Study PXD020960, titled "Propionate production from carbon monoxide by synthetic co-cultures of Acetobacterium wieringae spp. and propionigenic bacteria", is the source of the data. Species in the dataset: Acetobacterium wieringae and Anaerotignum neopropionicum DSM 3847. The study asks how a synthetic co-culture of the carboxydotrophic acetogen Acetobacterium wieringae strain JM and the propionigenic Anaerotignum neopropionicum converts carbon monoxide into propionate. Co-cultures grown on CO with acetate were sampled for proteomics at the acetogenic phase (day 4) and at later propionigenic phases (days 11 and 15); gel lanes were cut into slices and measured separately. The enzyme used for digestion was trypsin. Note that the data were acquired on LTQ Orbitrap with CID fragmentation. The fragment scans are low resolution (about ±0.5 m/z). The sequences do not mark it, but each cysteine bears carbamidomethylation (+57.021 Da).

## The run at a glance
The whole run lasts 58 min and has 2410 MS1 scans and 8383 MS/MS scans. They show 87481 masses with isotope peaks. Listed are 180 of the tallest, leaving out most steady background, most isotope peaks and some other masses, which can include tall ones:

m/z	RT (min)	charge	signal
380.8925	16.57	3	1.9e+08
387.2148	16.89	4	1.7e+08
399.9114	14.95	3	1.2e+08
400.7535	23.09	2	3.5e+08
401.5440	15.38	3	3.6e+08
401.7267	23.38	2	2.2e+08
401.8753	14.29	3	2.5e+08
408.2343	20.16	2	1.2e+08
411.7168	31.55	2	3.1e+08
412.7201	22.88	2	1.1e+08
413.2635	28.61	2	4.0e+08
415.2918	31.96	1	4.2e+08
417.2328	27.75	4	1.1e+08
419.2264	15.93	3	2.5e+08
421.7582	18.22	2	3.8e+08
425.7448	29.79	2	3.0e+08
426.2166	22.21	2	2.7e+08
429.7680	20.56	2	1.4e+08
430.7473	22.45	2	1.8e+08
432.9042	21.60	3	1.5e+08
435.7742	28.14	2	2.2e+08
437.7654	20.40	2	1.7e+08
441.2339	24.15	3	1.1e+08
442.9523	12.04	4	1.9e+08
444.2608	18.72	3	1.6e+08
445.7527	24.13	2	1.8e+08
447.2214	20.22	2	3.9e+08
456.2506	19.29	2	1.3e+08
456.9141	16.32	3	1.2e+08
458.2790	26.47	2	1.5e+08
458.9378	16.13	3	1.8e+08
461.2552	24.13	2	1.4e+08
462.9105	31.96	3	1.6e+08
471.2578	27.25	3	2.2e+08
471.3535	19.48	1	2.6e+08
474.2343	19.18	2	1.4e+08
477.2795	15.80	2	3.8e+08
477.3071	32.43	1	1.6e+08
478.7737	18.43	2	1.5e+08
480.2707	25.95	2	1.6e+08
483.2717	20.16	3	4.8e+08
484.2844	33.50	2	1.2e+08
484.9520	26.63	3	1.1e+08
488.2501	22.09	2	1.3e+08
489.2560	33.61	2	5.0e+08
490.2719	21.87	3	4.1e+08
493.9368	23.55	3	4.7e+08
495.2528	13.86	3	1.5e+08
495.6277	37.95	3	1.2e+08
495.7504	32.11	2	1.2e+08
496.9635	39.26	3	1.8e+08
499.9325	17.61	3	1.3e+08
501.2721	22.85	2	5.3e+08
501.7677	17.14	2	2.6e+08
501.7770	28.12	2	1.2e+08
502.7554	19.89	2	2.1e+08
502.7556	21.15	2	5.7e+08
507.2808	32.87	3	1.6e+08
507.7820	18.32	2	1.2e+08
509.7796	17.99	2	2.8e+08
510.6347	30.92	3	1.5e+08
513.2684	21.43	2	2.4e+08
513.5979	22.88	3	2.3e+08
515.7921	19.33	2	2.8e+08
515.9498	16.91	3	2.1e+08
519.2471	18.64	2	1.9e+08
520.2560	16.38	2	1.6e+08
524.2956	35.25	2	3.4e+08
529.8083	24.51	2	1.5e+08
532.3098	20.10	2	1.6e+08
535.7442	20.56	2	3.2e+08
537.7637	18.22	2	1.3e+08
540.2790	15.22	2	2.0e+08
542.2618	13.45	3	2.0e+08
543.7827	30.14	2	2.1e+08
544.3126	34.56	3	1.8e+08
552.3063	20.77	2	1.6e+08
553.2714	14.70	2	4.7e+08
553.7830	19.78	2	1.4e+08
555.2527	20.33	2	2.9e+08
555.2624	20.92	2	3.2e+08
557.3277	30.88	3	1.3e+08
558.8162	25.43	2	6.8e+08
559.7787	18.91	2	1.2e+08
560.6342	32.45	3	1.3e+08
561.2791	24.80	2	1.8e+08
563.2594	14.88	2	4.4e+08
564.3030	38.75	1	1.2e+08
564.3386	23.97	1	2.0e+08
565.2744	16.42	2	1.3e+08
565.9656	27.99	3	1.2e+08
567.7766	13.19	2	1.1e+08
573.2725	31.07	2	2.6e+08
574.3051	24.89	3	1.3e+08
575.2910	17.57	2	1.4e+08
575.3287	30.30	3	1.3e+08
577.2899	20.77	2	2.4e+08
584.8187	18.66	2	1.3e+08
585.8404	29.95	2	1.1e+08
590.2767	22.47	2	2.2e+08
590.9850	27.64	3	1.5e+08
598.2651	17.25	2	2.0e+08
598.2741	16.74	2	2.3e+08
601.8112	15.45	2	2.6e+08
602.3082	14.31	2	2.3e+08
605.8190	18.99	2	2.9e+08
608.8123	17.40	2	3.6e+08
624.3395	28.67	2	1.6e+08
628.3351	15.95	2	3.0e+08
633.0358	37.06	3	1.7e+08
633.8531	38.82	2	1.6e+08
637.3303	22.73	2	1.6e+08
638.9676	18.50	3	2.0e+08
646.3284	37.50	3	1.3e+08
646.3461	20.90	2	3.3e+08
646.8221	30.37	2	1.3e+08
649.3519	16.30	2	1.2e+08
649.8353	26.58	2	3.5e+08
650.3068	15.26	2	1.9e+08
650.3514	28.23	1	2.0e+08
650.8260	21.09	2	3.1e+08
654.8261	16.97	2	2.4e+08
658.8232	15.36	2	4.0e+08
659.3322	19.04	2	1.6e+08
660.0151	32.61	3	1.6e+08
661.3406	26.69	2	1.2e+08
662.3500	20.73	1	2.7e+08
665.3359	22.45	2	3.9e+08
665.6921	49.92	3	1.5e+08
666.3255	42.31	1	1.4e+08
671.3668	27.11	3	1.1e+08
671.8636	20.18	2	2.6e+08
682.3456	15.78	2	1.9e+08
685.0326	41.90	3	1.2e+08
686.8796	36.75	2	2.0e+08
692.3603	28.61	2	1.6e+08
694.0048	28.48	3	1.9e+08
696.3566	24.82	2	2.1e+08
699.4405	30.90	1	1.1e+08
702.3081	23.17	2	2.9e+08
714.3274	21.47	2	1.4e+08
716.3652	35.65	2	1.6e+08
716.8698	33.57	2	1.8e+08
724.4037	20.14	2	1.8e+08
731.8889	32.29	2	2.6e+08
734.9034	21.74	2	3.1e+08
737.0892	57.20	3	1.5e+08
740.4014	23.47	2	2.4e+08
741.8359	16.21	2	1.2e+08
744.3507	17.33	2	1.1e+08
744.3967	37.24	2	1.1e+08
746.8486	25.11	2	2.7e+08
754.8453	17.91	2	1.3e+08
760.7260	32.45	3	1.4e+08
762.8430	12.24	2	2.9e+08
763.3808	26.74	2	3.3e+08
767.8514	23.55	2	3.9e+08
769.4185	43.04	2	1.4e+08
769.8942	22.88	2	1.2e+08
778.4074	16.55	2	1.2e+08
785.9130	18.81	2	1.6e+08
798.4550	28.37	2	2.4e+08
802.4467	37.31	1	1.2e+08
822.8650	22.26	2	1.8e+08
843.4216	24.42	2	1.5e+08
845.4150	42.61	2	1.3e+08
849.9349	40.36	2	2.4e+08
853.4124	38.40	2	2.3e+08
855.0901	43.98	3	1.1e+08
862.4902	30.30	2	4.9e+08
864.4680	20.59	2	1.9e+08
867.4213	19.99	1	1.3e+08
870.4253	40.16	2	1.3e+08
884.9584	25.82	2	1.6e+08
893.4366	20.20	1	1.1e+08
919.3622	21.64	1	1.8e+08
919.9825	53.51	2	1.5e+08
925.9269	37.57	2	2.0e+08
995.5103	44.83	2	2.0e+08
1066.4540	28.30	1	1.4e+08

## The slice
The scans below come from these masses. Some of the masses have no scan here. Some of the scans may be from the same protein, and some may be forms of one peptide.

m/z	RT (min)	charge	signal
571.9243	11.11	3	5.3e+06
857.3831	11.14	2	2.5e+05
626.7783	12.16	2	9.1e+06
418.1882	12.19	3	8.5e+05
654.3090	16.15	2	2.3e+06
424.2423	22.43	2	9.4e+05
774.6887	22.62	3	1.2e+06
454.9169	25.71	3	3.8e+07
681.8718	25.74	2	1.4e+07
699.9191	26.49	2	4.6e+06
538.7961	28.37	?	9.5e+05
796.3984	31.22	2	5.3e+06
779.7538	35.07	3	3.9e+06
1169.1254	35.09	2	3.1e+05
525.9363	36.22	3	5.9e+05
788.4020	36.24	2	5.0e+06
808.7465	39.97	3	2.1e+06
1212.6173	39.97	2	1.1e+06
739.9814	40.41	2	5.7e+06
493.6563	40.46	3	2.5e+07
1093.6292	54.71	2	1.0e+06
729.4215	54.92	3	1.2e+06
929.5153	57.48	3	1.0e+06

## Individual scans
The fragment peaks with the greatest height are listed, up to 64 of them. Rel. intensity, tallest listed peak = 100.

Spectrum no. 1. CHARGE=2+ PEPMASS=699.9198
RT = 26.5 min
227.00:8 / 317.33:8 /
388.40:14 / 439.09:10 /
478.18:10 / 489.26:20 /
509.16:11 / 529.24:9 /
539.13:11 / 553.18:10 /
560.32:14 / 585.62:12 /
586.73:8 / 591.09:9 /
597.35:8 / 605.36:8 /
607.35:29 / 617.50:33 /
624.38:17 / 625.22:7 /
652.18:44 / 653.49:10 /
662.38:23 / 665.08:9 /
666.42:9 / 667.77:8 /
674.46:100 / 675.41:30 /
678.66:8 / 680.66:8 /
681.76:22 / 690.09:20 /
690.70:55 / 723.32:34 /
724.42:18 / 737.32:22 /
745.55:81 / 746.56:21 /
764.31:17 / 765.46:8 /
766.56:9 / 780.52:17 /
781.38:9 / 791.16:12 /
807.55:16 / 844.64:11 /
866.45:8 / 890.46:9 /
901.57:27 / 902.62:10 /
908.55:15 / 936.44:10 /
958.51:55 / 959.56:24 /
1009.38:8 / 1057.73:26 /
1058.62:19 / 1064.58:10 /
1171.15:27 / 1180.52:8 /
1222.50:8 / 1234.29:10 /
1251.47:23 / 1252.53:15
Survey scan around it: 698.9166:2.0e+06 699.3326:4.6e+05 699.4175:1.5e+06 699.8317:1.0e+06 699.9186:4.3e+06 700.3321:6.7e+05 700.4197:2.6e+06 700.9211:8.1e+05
Possible peptides:
1. IIVIGAVAGGTSAAAK: 45%
Source protein: FAD-dependent oxidoreductase (LNN31_13275, A0ABY6HB66), if the peptide is right
Fragment ions:
* 605.36 = y7
* 662.38 = y8 +G
* 227.00 = b2 +II
* 439.09 = b4 +VI
* 666.42 = b7 +GAV
* 737.32 = b8 +A
* 690.70 = precursor-18^2+

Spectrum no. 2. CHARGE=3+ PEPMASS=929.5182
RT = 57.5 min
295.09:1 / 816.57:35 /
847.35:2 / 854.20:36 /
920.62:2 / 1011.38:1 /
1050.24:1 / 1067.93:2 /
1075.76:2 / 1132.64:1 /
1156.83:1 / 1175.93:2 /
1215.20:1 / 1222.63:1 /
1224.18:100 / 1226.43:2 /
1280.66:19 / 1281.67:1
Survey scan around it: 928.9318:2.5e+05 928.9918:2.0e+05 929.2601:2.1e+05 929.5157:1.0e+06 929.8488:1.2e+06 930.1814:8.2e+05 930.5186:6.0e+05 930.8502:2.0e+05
Possible peptides:
1. IIIPSEIQSLAGLATSLSEIMKDQTK: 90%
Source protein: Modulator of FtsH protease HflK (hflK, A0A1F2PEB1)
Fragment ions:
* 1175.93 = y22^2+
* 1224.18 = y23^2+ +P
* 816.57 = y23^3+
* 1280.66 = y24^2+ +I
* 854.20 = y24^3+ or b17^2+

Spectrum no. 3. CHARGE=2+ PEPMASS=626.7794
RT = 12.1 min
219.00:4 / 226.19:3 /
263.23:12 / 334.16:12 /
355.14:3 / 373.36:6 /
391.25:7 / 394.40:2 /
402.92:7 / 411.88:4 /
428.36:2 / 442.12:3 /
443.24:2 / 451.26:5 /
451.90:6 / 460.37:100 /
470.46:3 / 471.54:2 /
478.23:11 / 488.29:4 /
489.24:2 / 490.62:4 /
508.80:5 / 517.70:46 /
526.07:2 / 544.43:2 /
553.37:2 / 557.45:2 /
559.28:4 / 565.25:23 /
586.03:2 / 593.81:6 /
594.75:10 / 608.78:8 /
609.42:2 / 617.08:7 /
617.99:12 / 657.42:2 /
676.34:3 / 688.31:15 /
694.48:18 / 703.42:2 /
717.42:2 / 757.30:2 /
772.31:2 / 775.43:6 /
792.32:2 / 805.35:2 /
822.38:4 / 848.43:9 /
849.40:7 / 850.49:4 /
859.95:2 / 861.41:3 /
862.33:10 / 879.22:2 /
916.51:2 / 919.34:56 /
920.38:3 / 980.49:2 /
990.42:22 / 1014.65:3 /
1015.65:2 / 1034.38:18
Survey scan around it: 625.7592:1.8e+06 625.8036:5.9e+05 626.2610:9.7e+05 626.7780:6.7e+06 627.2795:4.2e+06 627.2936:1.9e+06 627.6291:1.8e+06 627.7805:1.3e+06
Possible peptides:
1. FADPQESSKPM(+15.99): 99%
Source protein: Dihydrolipoamide acetyltransferase component of pyruvate dehydrogenase complex (LNN31_03925, A0ABY6HGC1)
Fragment ions:
* 263.23 = y2 +PM(+15.99)
* 391.25 = y3 +K
* 478.23 = y4 +S
* 565.25 = y5 +S
* 694.48 = y6 +E
* 822.38 = y7 +Q
* 411.88 = y7^2+
* 919.34 = y8 +P
* 460.37 = y8^2+
* 1034.38 = y9 +D
* 517.70 = y9^2+
* 219.00 = b2 +FA
* 334.16 = b3 +D
* 559.28 = b5 +PQ
* 688.31 = b6 +E
* 775.43 = b7 +S
* 862.33 = b8 +S
* 990.42 = b9 +K
* 676.34 = y6-18
* 805.35 = y7-17
* 757.30 = b7-18
* 617.99 = precursor-18^2+
* 920.38 = y8 isotope

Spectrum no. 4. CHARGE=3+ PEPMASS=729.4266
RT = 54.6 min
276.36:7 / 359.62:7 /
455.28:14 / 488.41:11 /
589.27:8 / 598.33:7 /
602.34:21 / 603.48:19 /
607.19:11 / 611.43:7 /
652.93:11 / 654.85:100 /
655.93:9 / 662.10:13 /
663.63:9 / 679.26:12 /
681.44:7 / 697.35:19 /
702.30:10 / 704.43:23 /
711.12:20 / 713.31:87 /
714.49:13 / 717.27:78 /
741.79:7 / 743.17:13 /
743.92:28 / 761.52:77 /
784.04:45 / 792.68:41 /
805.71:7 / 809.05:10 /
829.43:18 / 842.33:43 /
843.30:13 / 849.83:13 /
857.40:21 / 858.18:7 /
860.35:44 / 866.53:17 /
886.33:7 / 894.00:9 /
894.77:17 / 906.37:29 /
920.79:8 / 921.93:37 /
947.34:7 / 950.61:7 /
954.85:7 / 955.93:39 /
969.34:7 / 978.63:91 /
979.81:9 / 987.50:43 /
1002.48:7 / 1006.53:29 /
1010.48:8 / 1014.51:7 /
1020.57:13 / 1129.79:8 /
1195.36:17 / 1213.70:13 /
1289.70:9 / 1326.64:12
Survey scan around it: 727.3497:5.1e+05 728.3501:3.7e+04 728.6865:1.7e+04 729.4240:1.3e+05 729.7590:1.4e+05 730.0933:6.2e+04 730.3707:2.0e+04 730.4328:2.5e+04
Possible peptides:
1. VLLEFPLLNSSIVGTDIVTR: 90%
Source protein: Dihydrolipoamide acetyltransferase component of pyruvate dehydrogenase complex (LNN31_03925, A0ABY6HGC1)
Fragment ions:
* 276.36 = y2 +TR
* 488.41 = y4 +IV
* 704.43 = y6 +TD
* 761.52 = y7 +G
* 860.35 = y8 +V
* 866.53 = y16^2+
* 987.50 = y18^2+ +LE
* 455.28 = b4
* 602.34 = b5 +F
* 1213.70 = b11
* 607.19 = b11^2+
* 1326.64 = b12 +I
* 713.31 = b13^2+ +V
* 792.68 = b15^2+ +GT
* 849.83 = b16^2+ +D
* 906.37 = b17^2+ +I
* 955.93 = b18^2+ +V
* 1006.53 = b19^2+ +T
* 978.63 = y18-18^2+
* 681.44 = b6-18
* 598.33 = b11-18^2+
* 654.85 = b12-18^2+
* 947.34 = b18-18^2+

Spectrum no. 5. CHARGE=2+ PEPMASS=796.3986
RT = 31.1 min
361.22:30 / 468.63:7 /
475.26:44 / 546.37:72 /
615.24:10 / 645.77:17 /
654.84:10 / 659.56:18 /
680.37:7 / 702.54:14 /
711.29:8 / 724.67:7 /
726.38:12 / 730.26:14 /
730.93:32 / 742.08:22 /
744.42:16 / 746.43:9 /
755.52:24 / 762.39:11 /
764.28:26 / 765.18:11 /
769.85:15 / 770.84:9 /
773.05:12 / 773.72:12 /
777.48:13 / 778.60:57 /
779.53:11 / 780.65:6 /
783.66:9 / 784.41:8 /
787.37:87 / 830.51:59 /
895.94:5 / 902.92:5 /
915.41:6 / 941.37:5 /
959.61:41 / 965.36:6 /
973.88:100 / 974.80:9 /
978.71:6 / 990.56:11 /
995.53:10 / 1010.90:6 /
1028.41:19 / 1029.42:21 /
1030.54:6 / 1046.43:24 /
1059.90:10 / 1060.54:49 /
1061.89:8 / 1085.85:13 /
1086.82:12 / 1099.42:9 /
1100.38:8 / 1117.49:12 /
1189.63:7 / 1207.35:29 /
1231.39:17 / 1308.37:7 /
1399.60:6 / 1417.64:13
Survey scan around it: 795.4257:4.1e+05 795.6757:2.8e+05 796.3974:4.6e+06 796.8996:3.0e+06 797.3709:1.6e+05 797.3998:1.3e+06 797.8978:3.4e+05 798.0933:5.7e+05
Possible peptides:
1. LGLTM(+15.99)TEGNIANWR: 99%
Source protein: Dihydrolipoamide acetyltransferase component of pyruvate dehydrogenase complex (LNN31_03925, A0ABY6HGC1)
Fragment ions:
* 361.22 = y2 +WR
* 475.26 = y3 +N
* 546.37 = y4 +A
* 659.56 = y5 +I
* 830.51 = y7 +GN
* 959.61 = y8 +E
* 1060.54 = y9 +T
* 1207.35 = y10 +M(+15.99)
* 654.84 = y11^2+ +T
* 711.29 = y12^2+ +L
* 762.39 = b7
* 1046.43 = b10 +GNI
* 1117.49 = b11 +A
* 1417.64 = b13 +NW
* 755.52 = y6-18
* 941.37 = y8-18
* 1189.63 = y10-18
* 730.93 = y13-18^2+
* 615.24 = b6-18
* 744.42 = b7-18
* 915.41 = b9-18
* 1028.41 = b10-18
* 1029.42 = b10-17
* 1099.42 = b11-18
* 1399.60 = b13-18
* 787.37 = precursor-18^2+
* 1030.54 = b10-17 isotope

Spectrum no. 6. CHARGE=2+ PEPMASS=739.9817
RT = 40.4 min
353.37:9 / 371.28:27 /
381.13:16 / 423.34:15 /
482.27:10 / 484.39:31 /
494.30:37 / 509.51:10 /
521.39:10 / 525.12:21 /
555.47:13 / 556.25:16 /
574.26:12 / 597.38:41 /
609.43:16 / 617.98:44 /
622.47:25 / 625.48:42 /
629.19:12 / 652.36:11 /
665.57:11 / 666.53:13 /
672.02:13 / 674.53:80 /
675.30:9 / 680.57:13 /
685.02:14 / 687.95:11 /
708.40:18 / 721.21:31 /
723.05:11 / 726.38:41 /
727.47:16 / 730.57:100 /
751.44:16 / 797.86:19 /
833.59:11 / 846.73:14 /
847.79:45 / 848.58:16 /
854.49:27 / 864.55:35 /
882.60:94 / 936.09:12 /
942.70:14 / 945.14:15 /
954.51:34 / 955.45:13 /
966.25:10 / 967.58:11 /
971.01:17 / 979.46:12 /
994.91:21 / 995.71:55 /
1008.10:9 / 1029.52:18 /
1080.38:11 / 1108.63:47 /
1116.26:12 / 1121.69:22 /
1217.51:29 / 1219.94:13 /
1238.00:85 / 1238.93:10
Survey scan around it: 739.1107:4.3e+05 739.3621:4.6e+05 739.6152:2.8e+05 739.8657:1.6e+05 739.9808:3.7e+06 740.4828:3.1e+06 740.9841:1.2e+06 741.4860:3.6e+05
Possible peptides:
1. LKELIEKPGLLLL: 99%
Source protein: Dihydrolipoamide acetyltransferase component of pyruvate dehydrogenase complex (LNN31_03925, A0ABY6HGC1)
Fragment ions:
* 625.48 = y6
* 882.60 = y8 +EK
* 995.71 = y9 +I
* 1108.63 = y10 +L
* 1238.00 = y11 +E
* 371.28 = b3 +LKE
* 484.39 = b4 +L
* 597.38 = b5 +I
* 726.38 = b6 +E
* 854.49 = b7 +K
* 1121.69 = b10 +PGL
* 617.98 = b11^2+ +L
* 708.40 = b6-18
* 674.53 = b12^2+ or y12-18^2+
* 727.47 = b6 isotope
* 1238.93 = y11 isotope

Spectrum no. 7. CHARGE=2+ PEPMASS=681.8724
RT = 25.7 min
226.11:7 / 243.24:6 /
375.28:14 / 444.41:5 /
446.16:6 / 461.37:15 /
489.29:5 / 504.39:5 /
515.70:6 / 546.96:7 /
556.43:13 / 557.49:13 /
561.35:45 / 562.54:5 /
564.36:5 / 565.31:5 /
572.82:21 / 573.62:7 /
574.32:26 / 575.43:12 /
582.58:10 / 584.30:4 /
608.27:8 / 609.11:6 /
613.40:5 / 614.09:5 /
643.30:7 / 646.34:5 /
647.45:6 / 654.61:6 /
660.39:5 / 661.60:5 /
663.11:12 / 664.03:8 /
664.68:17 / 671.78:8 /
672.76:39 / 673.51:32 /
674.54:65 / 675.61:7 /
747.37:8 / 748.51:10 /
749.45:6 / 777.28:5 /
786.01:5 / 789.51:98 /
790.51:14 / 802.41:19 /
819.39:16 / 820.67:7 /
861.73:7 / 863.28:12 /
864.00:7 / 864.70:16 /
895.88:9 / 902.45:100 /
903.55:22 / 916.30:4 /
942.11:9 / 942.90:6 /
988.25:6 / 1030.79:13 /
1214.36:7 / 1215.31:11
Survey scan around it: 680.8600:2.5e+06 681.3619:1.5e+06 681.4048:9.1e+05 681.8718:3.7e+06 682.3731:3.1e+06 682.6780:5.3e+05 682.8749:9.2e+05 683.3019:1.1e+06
Possible peptides:
1. FANKLDLGEISR: 99%
Source protein: Dihydrolipoamide acetyltransferase component of pyruvate dehydrogenase complex (LNN31_03925, A0ABY6HGC1)
Fragment ions:
* 375.28 = y3 +ISR
* 504.39 = y4 +E
* 561.35 = y5 +G
* 674.54 = y6 +L
* 789.51 = y7 +D
* 902.45 = y8 +L
* 1030.79 = y9 +K
* 572.82 = y10^2+ +N
* 608.27 = y11^2+ +A
* 461.37 = b4
* 574.32 = b5 +L
* 802.41 = b7 +DL
* 444.41 = b4-17
* 556.43 = b5-18
* 557.49 = b5-17
* 672.76 = precursor-18^2+
* 562.54 = y5 isotope
* 575.43 = b5 isotope
* 675.61 = y6 isotope
* 790.51 = y7 isotope
* 903.55 = y8 isotope

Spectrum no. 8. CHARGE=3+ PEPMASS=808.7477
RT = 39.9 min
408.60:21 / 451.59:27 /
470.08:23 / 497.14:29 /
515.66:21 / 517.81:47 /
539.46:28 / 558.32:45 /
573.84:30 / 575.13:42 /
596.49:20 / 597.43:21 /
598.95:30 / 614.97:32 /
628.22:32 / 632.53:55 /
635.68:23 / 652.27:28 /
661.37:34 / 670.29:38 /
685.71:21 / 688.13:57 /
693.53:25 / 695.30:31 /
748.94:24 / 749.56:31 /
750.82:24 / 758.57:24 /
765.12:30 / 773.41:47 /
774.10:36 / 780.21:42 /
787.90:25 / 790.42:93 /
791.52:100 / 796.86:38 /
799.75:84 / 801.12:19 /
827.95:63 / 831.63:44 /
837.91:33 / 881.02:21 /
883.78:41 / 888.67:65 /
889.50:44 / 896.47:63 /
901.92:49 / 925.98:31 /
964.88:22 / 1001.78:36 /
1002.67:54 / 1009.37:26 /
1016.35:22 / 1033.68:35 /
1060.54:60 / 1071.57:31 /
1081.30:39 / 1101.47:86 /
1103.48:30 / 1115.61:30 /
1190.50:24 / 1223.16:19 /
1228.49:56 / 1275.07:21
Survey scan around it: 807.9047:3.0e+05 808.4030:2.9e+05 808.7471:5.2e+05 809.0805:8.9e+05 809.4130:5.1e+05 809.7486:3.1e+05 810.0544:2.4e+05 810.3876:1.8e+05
Possible peptides:
1. ICGENITGGNVIYPGNLSTGIFK: 90%
Source protein: FAD-dependent oxidoreductase (LNN31_13275, A0ABY6HB66)
Fragment ions:
* 652.27 = y6
* 1033.68 = y10
* 598.95 = y11^2+ +Y
* 790.42 = y15^2+
* 925.98 = y18^2+ +ITG
* 1016.35 = b10
* 1115.61 = b11 +V
* 558.32 = b11^2+
* 1228.49 = b12 +I
* 614.97 = b12^2+
* 773.41 = b15^2+ +YPG
* 1009.37 = b20^2+

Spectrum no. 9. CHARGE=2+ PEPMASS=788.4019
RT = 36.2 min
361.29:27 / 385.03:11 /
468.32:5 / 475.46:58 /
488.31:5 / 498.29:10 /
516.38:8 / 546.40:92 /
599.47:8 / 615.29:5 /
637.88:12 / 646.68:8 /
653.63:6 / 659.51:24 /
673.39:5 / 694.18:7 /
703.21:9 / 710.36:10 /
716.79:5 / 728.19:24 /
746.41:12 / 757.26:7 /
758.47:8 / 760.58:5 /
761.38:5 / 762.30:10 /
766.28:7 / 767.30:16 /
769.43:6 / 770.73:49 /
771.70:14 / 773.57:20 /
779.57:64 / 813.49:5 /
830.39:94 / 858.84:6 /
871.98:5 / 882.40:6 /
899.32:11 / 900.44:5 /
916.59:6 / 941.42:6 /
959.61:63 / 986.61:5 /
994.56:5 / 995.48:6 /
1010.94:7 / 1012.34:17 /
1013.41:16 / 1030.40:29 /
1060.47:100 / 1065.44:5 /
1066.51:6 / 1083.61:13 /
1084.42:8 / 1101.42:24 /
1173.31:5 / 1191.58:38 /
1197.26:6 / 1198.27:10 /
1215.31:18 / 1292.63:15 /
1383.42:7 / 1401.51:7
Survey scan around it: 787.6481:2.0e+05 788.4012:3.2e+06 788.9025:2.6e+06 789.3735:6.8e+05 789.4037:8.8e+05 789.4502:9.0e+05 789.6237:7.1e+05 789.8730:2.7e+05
Compared with scan 5, the neutral mass is about 15.99 Da lighter. Recurring here: that scan's y2, y3, y4, y5, y7, y8 and y9. Moved by the same mass: that scan's b7 to 746.41, b10 to 1030.40, b11 to 1101.42, b13 to 1401.51, y10 to 1191.58.
Possible peptides:
1. LGLTMTEGNIANWR: 99%
Source protein: Dihydrolipoamide acetyltransferase component of pyruvate dehydrogenase complex (LNN31_03925, A0ABY6HGC1)
Fragment ions:
* 361.29 = y2 +WR
* 475.46 = y3 +N
* 546.40 = y4 +A
* 659.51 = y5 +I
* 773.57 = y6 +N
* 830.39 = y7 +G
* 959.61 = y8 +E
* 1060.47 = y9 +T
* 1191.58 = y10 +M
* 1292.63 = y11 +T
* 385.03 = b4
* 516.38 = b5 +M
* 746.41 = b7 +TE
* 1030.40 = b10 +GNI
* 1101.42 = b11 +A
* 1401.51 = b13 +NW
* 813.49 = y7-17
* 941.42 = y8-18
* 637.88 = y11-18^2+
* 498.29 = b5-18
* 599.47 = b6-18
* 728.19 = b7-18
* 899.32 = b9-18
* 1012.34 = b10-18
* 1083.61 = b11-18
* 488.31 = a5
* 779.57 = precursor-18^2+
* 1084.42 = b11-18 isotope

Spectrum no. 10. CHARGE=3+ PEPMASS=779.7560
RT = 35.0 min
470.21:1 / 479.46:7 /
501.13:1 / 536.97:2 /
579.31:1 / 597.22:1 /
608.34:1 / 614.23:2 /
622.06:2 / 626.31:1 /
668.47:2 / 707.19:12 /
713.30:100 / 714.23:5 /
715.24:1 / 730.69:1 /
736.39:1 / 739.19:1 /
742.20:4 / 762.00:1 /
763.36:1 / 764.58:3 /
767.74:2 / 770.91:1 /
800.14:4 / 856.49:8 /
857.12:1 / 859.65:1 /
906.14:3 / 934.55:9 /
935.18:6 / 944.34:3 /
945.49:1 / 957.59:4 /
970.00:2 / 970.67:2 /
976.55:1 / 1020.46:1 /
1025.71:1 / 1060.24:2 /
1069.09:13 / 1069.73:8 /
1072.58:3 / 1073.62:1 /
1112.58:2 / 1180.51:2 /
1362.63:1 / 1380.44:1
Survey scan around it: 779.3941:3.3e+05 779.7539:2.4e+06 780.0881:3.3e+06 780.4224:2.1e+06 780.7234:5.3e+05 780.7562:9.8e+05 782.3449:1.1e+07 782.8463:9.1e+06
Possible peptides:
1. ISPTAGVIADGLGIDPGQISKDGR: 99%
Source protein: Dihydrolipoamide acetyltransferase component of pyruvate dehydrogenase complex (LNN31_03925, A0ABY6HGC1)
Fragment ions:
* 957.59 = y9
* 479.46 = y9^2+
* 1072.58 = y10 +D
* 622.06 = y12^2+ +GI
* 707.19 = y14^2+ +GL
* 764.58 = y15^2+ +D
* 800.14 = y16^2+ +A
* 856.49 = y17^2+ +I
* 906.14 = y18^2+ +V
* 934.55 = y19^2+ +G
* 970.00 = y20^2+ +A
* 1069.09 = y22^2+ +PT
* 713.30 = y22^3+
* 1112.58 = y23^2+ +S
* 742.20 = y23^3+
* 1060.24 = y22-18^2+
* 1073.62 = y10 isotope

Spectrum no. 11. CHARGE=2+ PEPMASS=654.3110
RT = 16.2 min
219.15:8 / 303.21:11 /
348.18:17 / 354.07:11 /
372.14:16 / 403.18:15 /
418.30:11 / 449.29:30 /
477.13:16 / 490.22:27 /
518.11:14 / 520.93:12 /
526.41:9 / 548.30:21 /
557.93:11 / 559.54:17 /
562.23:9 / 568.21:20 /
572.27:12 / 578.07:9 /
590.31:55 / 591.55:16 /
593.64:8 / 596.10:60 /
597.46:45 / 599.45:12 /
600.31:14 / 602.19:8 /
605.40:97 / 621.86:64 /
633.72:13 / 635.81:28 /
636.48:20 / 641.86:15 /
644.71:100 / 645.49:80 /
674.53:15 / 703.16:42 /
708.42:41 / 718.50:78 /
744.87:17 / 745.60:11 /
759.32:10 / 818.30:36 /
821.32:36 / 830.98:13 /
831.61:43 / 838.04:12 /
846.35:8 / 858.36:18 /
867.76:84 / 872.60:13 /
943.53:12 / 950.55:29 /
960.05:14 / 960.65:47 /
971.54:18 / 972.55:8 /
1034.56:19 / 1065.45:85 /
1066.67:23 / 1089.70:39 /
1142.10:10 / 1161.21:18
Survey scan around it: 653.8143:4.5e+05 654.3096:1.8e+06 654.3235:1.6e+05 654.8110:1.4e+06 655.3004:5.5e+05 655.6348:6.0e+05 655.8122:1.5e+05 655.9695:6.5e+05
Possible peptides:
1. M(+15.99)AEELIDSGQAK: 99%
Source protein: Anthranilate phosphoribosyltransferase (trpD, A0A5D0WWH6)
Fragment ions:
* 403.18 = y4
* 490.22 = y5 +S
* 605.40 = y6 +D
* 303.21 = y6^2+
* 718.50 = y7 +I
* 831.61 = y8 +L
* 960.65 = y9 +E
* 1089.70 = y10 +E
* 219.15 = b2 +M(+15.99)A
* 348.18 = b3 +E
* 477.13 = b4 +E
* 590.31 = b5 +L
* 943.53 = y9-17
* 572.27 = b5-18
* 449.29 = a4

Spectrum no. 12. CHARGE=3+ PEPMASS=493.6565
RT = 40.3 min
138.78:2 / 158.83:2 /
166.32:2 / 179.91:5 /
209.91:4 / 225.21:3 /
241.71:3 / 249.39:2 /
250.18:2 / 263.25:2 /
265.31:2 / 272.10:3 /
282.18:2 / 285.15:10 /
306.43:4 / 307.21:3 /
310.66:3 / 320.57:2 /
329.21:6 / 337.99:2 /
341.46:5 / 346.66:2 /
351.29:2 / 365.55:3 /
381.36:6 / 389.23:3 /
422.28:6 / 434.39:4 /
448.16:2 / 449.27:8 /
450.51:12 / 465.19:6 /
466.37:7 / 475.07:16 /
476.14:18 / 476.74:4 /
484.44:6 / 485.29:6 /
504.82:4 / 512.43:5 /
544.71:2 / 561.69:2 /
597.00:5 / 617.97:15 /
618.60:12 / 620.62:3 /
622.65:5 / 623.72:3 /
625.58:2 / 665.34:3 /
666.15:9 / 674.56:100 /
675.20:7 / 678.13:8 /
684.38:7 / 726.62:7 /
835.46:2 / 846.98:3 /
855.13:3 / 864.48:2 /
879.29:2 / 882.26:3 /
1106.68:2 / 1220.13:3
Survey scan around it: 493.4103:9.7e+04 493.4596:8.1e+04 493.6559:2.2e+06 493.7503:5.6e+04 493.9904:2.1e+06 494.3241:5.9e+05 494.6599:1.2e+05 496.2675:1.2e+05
Same neutral mass as scan 6, in a different charge state and at about the same time. The peaks in common include that scan's b4, b6, b11^2+ and y6.
Possible peptides:
1. LKELIEKPGLLLL: 99%
Source protein: Dihydrolipoamide acetyltransferase component of pyruvate dehydrogenase complex (LNN31_03925, A0ABY6HGC1)
Fragment ions:
* 625.58 = y6
* 484.44 = b4
* 726.62 = b6 +IE
* 476.14 = b8^2+ +KP
* 504.82 = b9^2+ +G
* 617.97 = b11^2+ +LL
* 674.56 = b12^2+ +L
* 225.21 = b2-17
* 466.37 = b4-18

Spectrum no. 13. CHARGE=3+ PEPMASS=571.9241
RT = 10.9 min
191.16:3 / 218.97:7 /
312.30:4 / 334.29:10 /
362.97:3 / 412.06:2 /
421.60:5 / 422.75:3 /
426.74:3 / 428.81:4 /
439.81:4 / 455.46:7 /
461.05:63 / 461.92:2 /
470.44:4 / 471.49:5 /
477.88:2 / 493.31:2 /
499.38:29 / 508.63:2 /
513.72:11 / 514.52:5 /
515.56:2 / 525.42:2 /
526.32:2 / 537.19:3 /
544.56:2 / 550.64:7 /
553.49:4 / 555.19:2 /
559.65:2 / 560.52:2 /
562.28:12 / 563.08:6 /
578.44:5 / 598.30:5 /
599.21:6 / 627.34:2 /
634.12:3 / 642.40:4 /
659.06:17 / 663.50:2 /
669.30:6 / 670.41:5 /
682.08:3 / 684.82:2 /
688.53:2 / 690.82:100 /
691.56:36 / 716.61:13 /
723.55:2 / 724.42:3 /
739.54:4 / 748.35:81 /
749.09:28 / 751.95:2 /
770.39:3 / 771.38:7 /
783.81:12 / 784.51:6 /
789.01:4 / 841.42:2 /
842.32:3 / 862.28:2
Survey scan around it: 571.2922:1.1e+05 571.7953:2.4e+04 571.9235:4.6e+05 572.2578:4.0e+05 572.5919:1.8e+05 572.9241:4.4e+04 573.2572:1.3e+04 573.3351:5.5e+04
Compared with scan 3, this peptide measures about 461.21 Da heavier. The peaks in common include scan 3's b2 and b3. Moved by the same mass, divided by the ion's charge: that scan's y2 to 724.42 (y6 here), y7^2+ to 642.40 (y11^2+ here), y8^2+ to 690.82 (y12^2+ here), y9^2+ to 748.35 (y13^2+ here).
Possible peptides:
1. FADPQESSKPM(+15.99)SAM(+15.99)R: 99%
Source protein: Dihydrolipoamide acetyltransferase component of pyruvate dehydrogenase complex (LNN31_03925, A0ABY6HGC1)
Fragment ions:
* 724.42 = y6
* 426.74 = y7^2+ +K
* 470.44 = y8^2+ +S
* 513.72 = y9^2+ +S
* 578.44 = y10^2+ +E
* 642.40 = y11^2+ +Q
* 690.82 = y12^2+ +P
* 461.05 = y12^3+
* 748.35 = y13^2+ +D
* 499.38 = y13^3+
* 783.81 = y14^2+ +A
* 218.97 = b2 +FA
* 334.29 = b3 +D
* 770.39 = b14^2+
* 191.16 = a2

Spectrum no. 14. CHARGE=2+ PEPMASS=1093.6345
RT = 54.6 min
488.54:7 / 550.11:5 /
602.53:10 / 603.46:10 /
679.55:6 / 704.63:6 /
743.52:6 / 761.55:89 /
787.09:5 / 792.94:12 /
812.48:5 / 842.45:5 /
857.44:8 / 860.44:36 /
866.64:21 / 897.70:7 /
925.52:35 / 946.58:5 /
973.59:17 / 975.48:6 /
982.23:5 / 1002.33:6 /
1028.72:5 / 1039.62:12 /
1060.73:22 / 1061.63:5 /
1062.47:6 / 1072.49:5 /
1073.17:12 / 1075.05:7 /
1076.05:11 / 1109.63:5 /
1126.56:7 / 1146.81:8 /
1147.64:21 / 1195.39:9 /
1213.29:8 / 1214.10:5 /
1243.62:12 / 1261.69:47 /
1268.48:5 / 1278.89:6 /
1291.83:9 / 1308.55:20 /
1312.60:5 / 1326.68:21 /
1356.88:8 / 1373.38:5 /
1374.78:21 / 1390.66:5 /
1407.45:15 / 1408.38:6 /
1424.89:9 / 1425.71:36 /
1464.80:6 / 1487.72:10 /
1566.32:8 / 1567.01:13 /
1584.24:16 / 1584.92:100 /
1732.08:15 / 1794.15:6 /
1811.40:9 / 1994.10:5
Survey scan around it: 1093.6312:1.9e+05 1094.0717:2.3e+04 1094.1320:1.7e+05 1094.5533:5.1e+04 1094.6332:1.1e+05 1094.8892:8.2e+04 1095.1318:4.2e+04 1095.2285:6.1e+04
Same neutral mass as scan 4, in a different charge state and at about the same time. The peaks in common include scan 4's b5, b12, y4, y6, y7, y8 and y16^2+.
Possible peptides:
1. VLLEFPLLNSSIVGTDIVTR: 90%
Source protein: Dihydrolipoamide acetyltransferase component of pyruvate dehydrogenase complex (LNN31_03925, A0ABY6HGC1)
Fragment ions:
* 488.54 = y4
* 603.46 = y5 +D
* 704.63 = y6 +T
* 761.55 = y7 +G
* 860.44 = y8 +V
* 973.59 = y9 +I
* 1060.73 = y10 +S
* 1147.64 = y11 +S
* 1261.69 = y12 +N
* 1374.78 = y13 +L
* 1487.72 = y14 +L
* 1584.92 = y15 +P
* 792.94 = y15^2+
* 1732.08 = y16 +F
* 866.64 = y16^2+
* 602.53 = b5
* 812.48 = b7 +PL
* 925.52 = b8 +L
* 1039.62 = b9 +N
* 1126.56 = b10 +S
* 1326.68 = b12 +SI
* 1425.71 = b13 +V
* 743.52 = y7-18
* 842.45 = y8-18
* 1243.62 = y12-18
* 1356.88 = y13-18
* 1109.63 = b10-17
* 1464.80 = b14-18
* 1794.15 = b17-18
* 1994.10 = b19-18
* 897.70 = a8
* 1567.01 = b15-17 or y15-18
* 1061.63 = y10 isotope

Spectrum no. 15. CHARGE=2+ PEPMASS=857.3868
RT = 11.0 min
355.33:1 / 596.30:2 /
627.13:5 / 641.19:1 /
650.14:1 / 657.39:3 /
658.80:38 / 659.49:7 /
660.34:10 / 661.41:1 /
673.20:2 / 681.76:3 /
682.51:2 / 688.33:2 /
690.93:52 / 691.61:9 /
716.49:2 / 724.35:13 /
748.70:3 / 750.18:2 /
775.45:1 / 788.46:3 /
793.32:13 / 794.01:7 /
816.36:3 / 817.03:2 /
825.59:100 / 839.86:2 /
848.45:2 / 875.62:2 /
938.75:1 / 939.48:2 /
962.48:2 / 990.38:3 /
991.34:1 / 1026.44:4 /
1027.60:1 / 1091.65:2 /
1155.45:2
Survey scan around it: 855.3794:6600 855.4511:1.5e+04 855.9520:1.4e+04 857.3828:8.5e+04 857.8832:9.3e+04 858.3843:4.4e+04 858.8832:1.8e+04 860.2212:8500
Relative to scan 3, the neutral mass is about 461.21 Da heavier. The peaks in common include scan 3's b6 and b9. Moved by the same mass, divided by the ion's charge: scan 3's y2 to 724.35 (y6 here), y5 to 1026.44 (y9 here), y8^2+ to 690.93 (y12^2+ here).
Possible peptides:
1. FADPQESSKPM(+15.99)SAM(+15.99)R: 99%
Source protein: Dihydrolipoamide acetyltransferase component of pyruvate dehydrogenase complex (LNN31_03925, A0ABY6HGC1)
Fragment ions:
* 627.13 = y5
* 724.35 = y6 +P
* 1026.44 = y9 +SSK
* 690.93 = y12^2+ +PQE
* 688.33 = b6
* 990.38 = b9 +SSK
* 681.76 = y12-18^2+
* 660.34 = a6
* 962.48 = a9
* 848.45 = precursor-18^2+
* 991.34 = b9 isotope
* 1027.60 = y9 isotope

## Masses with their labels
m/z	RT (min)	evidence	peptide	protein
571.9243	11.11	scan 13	FADPQESSKPM(+15.99)SAM(+15.99)R	Dihydrolipoamide acetyltransferase component of pyruvate dehydrogenase complex (A0ABY6HGC1)
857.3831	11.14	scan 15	FADPQESSKPM(+15.99)SAM(+15.99)R	Dihydrolipoamide acetyltransferase component of pyruvate dehydrogenase complex (A0ABY6HGC1)
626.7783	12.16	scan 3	FADPQESSKPM(+15.99)	Dihydrolipoamide acetyltransferase component of pyruvate dehydrogenase complex (A0ABY6HGC1)
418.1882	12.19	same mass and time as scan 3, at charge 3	FADPQESSKPM(+15.99)	Dihydrolipoamide acetyltransferase component of pyruvate dehydrogenase complex (A0ABY6HGC1)
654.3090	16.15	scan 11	M(+15.99)AEELIDSGQAK	trpD
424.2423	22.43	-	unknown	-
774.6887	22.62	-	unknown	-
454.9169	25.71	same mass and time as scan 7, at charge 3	FANKLDLGEISR	Dihydrolipoamide acetyltransferase component of pyruvate dehydrogenase complex (A0ABY6HGC1)
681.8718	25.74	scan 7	FANKLDLGEISR	Dihydrolipoamide acetyltransferase component of pyruvate dehydrogenase complex (A0ABY6HGC1)
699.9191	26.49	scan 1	IIVIGAVAGGTSAAAK (only a guess)	FAD-dependent oxidoreductase (A0ABY6HB66), if the peptide is right
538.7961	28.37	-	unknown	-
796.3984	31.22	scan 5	LGLTM(+15.99)TEGNIANWR	Dihydrolipoamide acetyltransferase component of pyruvate dehydrogenase complex (A0ABY6HGC1)
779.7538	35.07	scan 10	ISPTAGVIADGLGIDPGQISKDGR	Dihydrolipoamide acetyltransferase component of pyruvate dehydrogenase complex (A0ABY6HGC1)
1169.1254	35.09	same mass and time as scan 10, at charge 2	ISPTAGVIADGLGIDPGQISKDGR	Dihydrolipoamide acetyltransferase component of pyruvate dehydrogenase complex (A0ABY6HGC1)
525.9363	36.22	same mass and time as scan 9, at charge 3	LGLTMTEGNIANWR	Dihydrolipoamide acetyltransferase component of pyruvate dehydrogenase complex (A0ABY6HGC1)
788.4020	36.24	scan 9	LGLTMTEGNIANWR	Dihydrolipoamide acetyltransferase component of pyruvate dehydrogenase complex (A0ABY6HGC1)
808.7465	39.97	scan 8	ICGENITGGNVIYPGNLSTGIFK	FAD-dependent oxidoreductase (A0ABY6HB66)
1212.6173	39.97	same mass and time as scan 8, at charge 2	ICGENITGGNVIYPGNLSTGIFK	FAD-dependent oxidoreductase (A0ABY6HB66)
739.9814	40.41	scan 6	LKELIEKPGLLLL	Dihydrolipoamide acetyltransferase component of pyruvate dehydrogenase complex (A0ABY6HGC1)
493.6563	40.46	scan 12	LKELIEKPGLLLL	Dihydrolipoamide acetyltransferase component of pyruvate dehydrogenase complex (A0ABY6HGC1)
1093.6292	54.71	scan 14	VLLEFPLLNSSIVGTDIVTR	Dihydrolipoamide acetyltransferase component of pyruvate dehydrogenase complex (A0ABY6HGC1)
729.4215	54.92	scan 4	VLLEFPLLNSSIVGTDIVTR	Dihydrolipoamide acetyltransferase component of pyruvate dehydrogenase complex (A0ABY6HGC1)
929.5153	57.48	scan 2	IIIPSEIQSLAGLATSLSEIMKDQTK	hflK

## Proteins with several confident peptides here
- Scans 3, 4, 5, 6, 7, 9, 10, 12, 13, 14 and 15: 7 peptides of Dihydrolipoamide acetyltransferase component of pyruvate dehydrogenase complex (LNN31_03925, A0ABY6HGC1). These scans cover residues 10-23, 171-194, 212-226, 280-299, 321-332 and 426-438 of its 438 residues.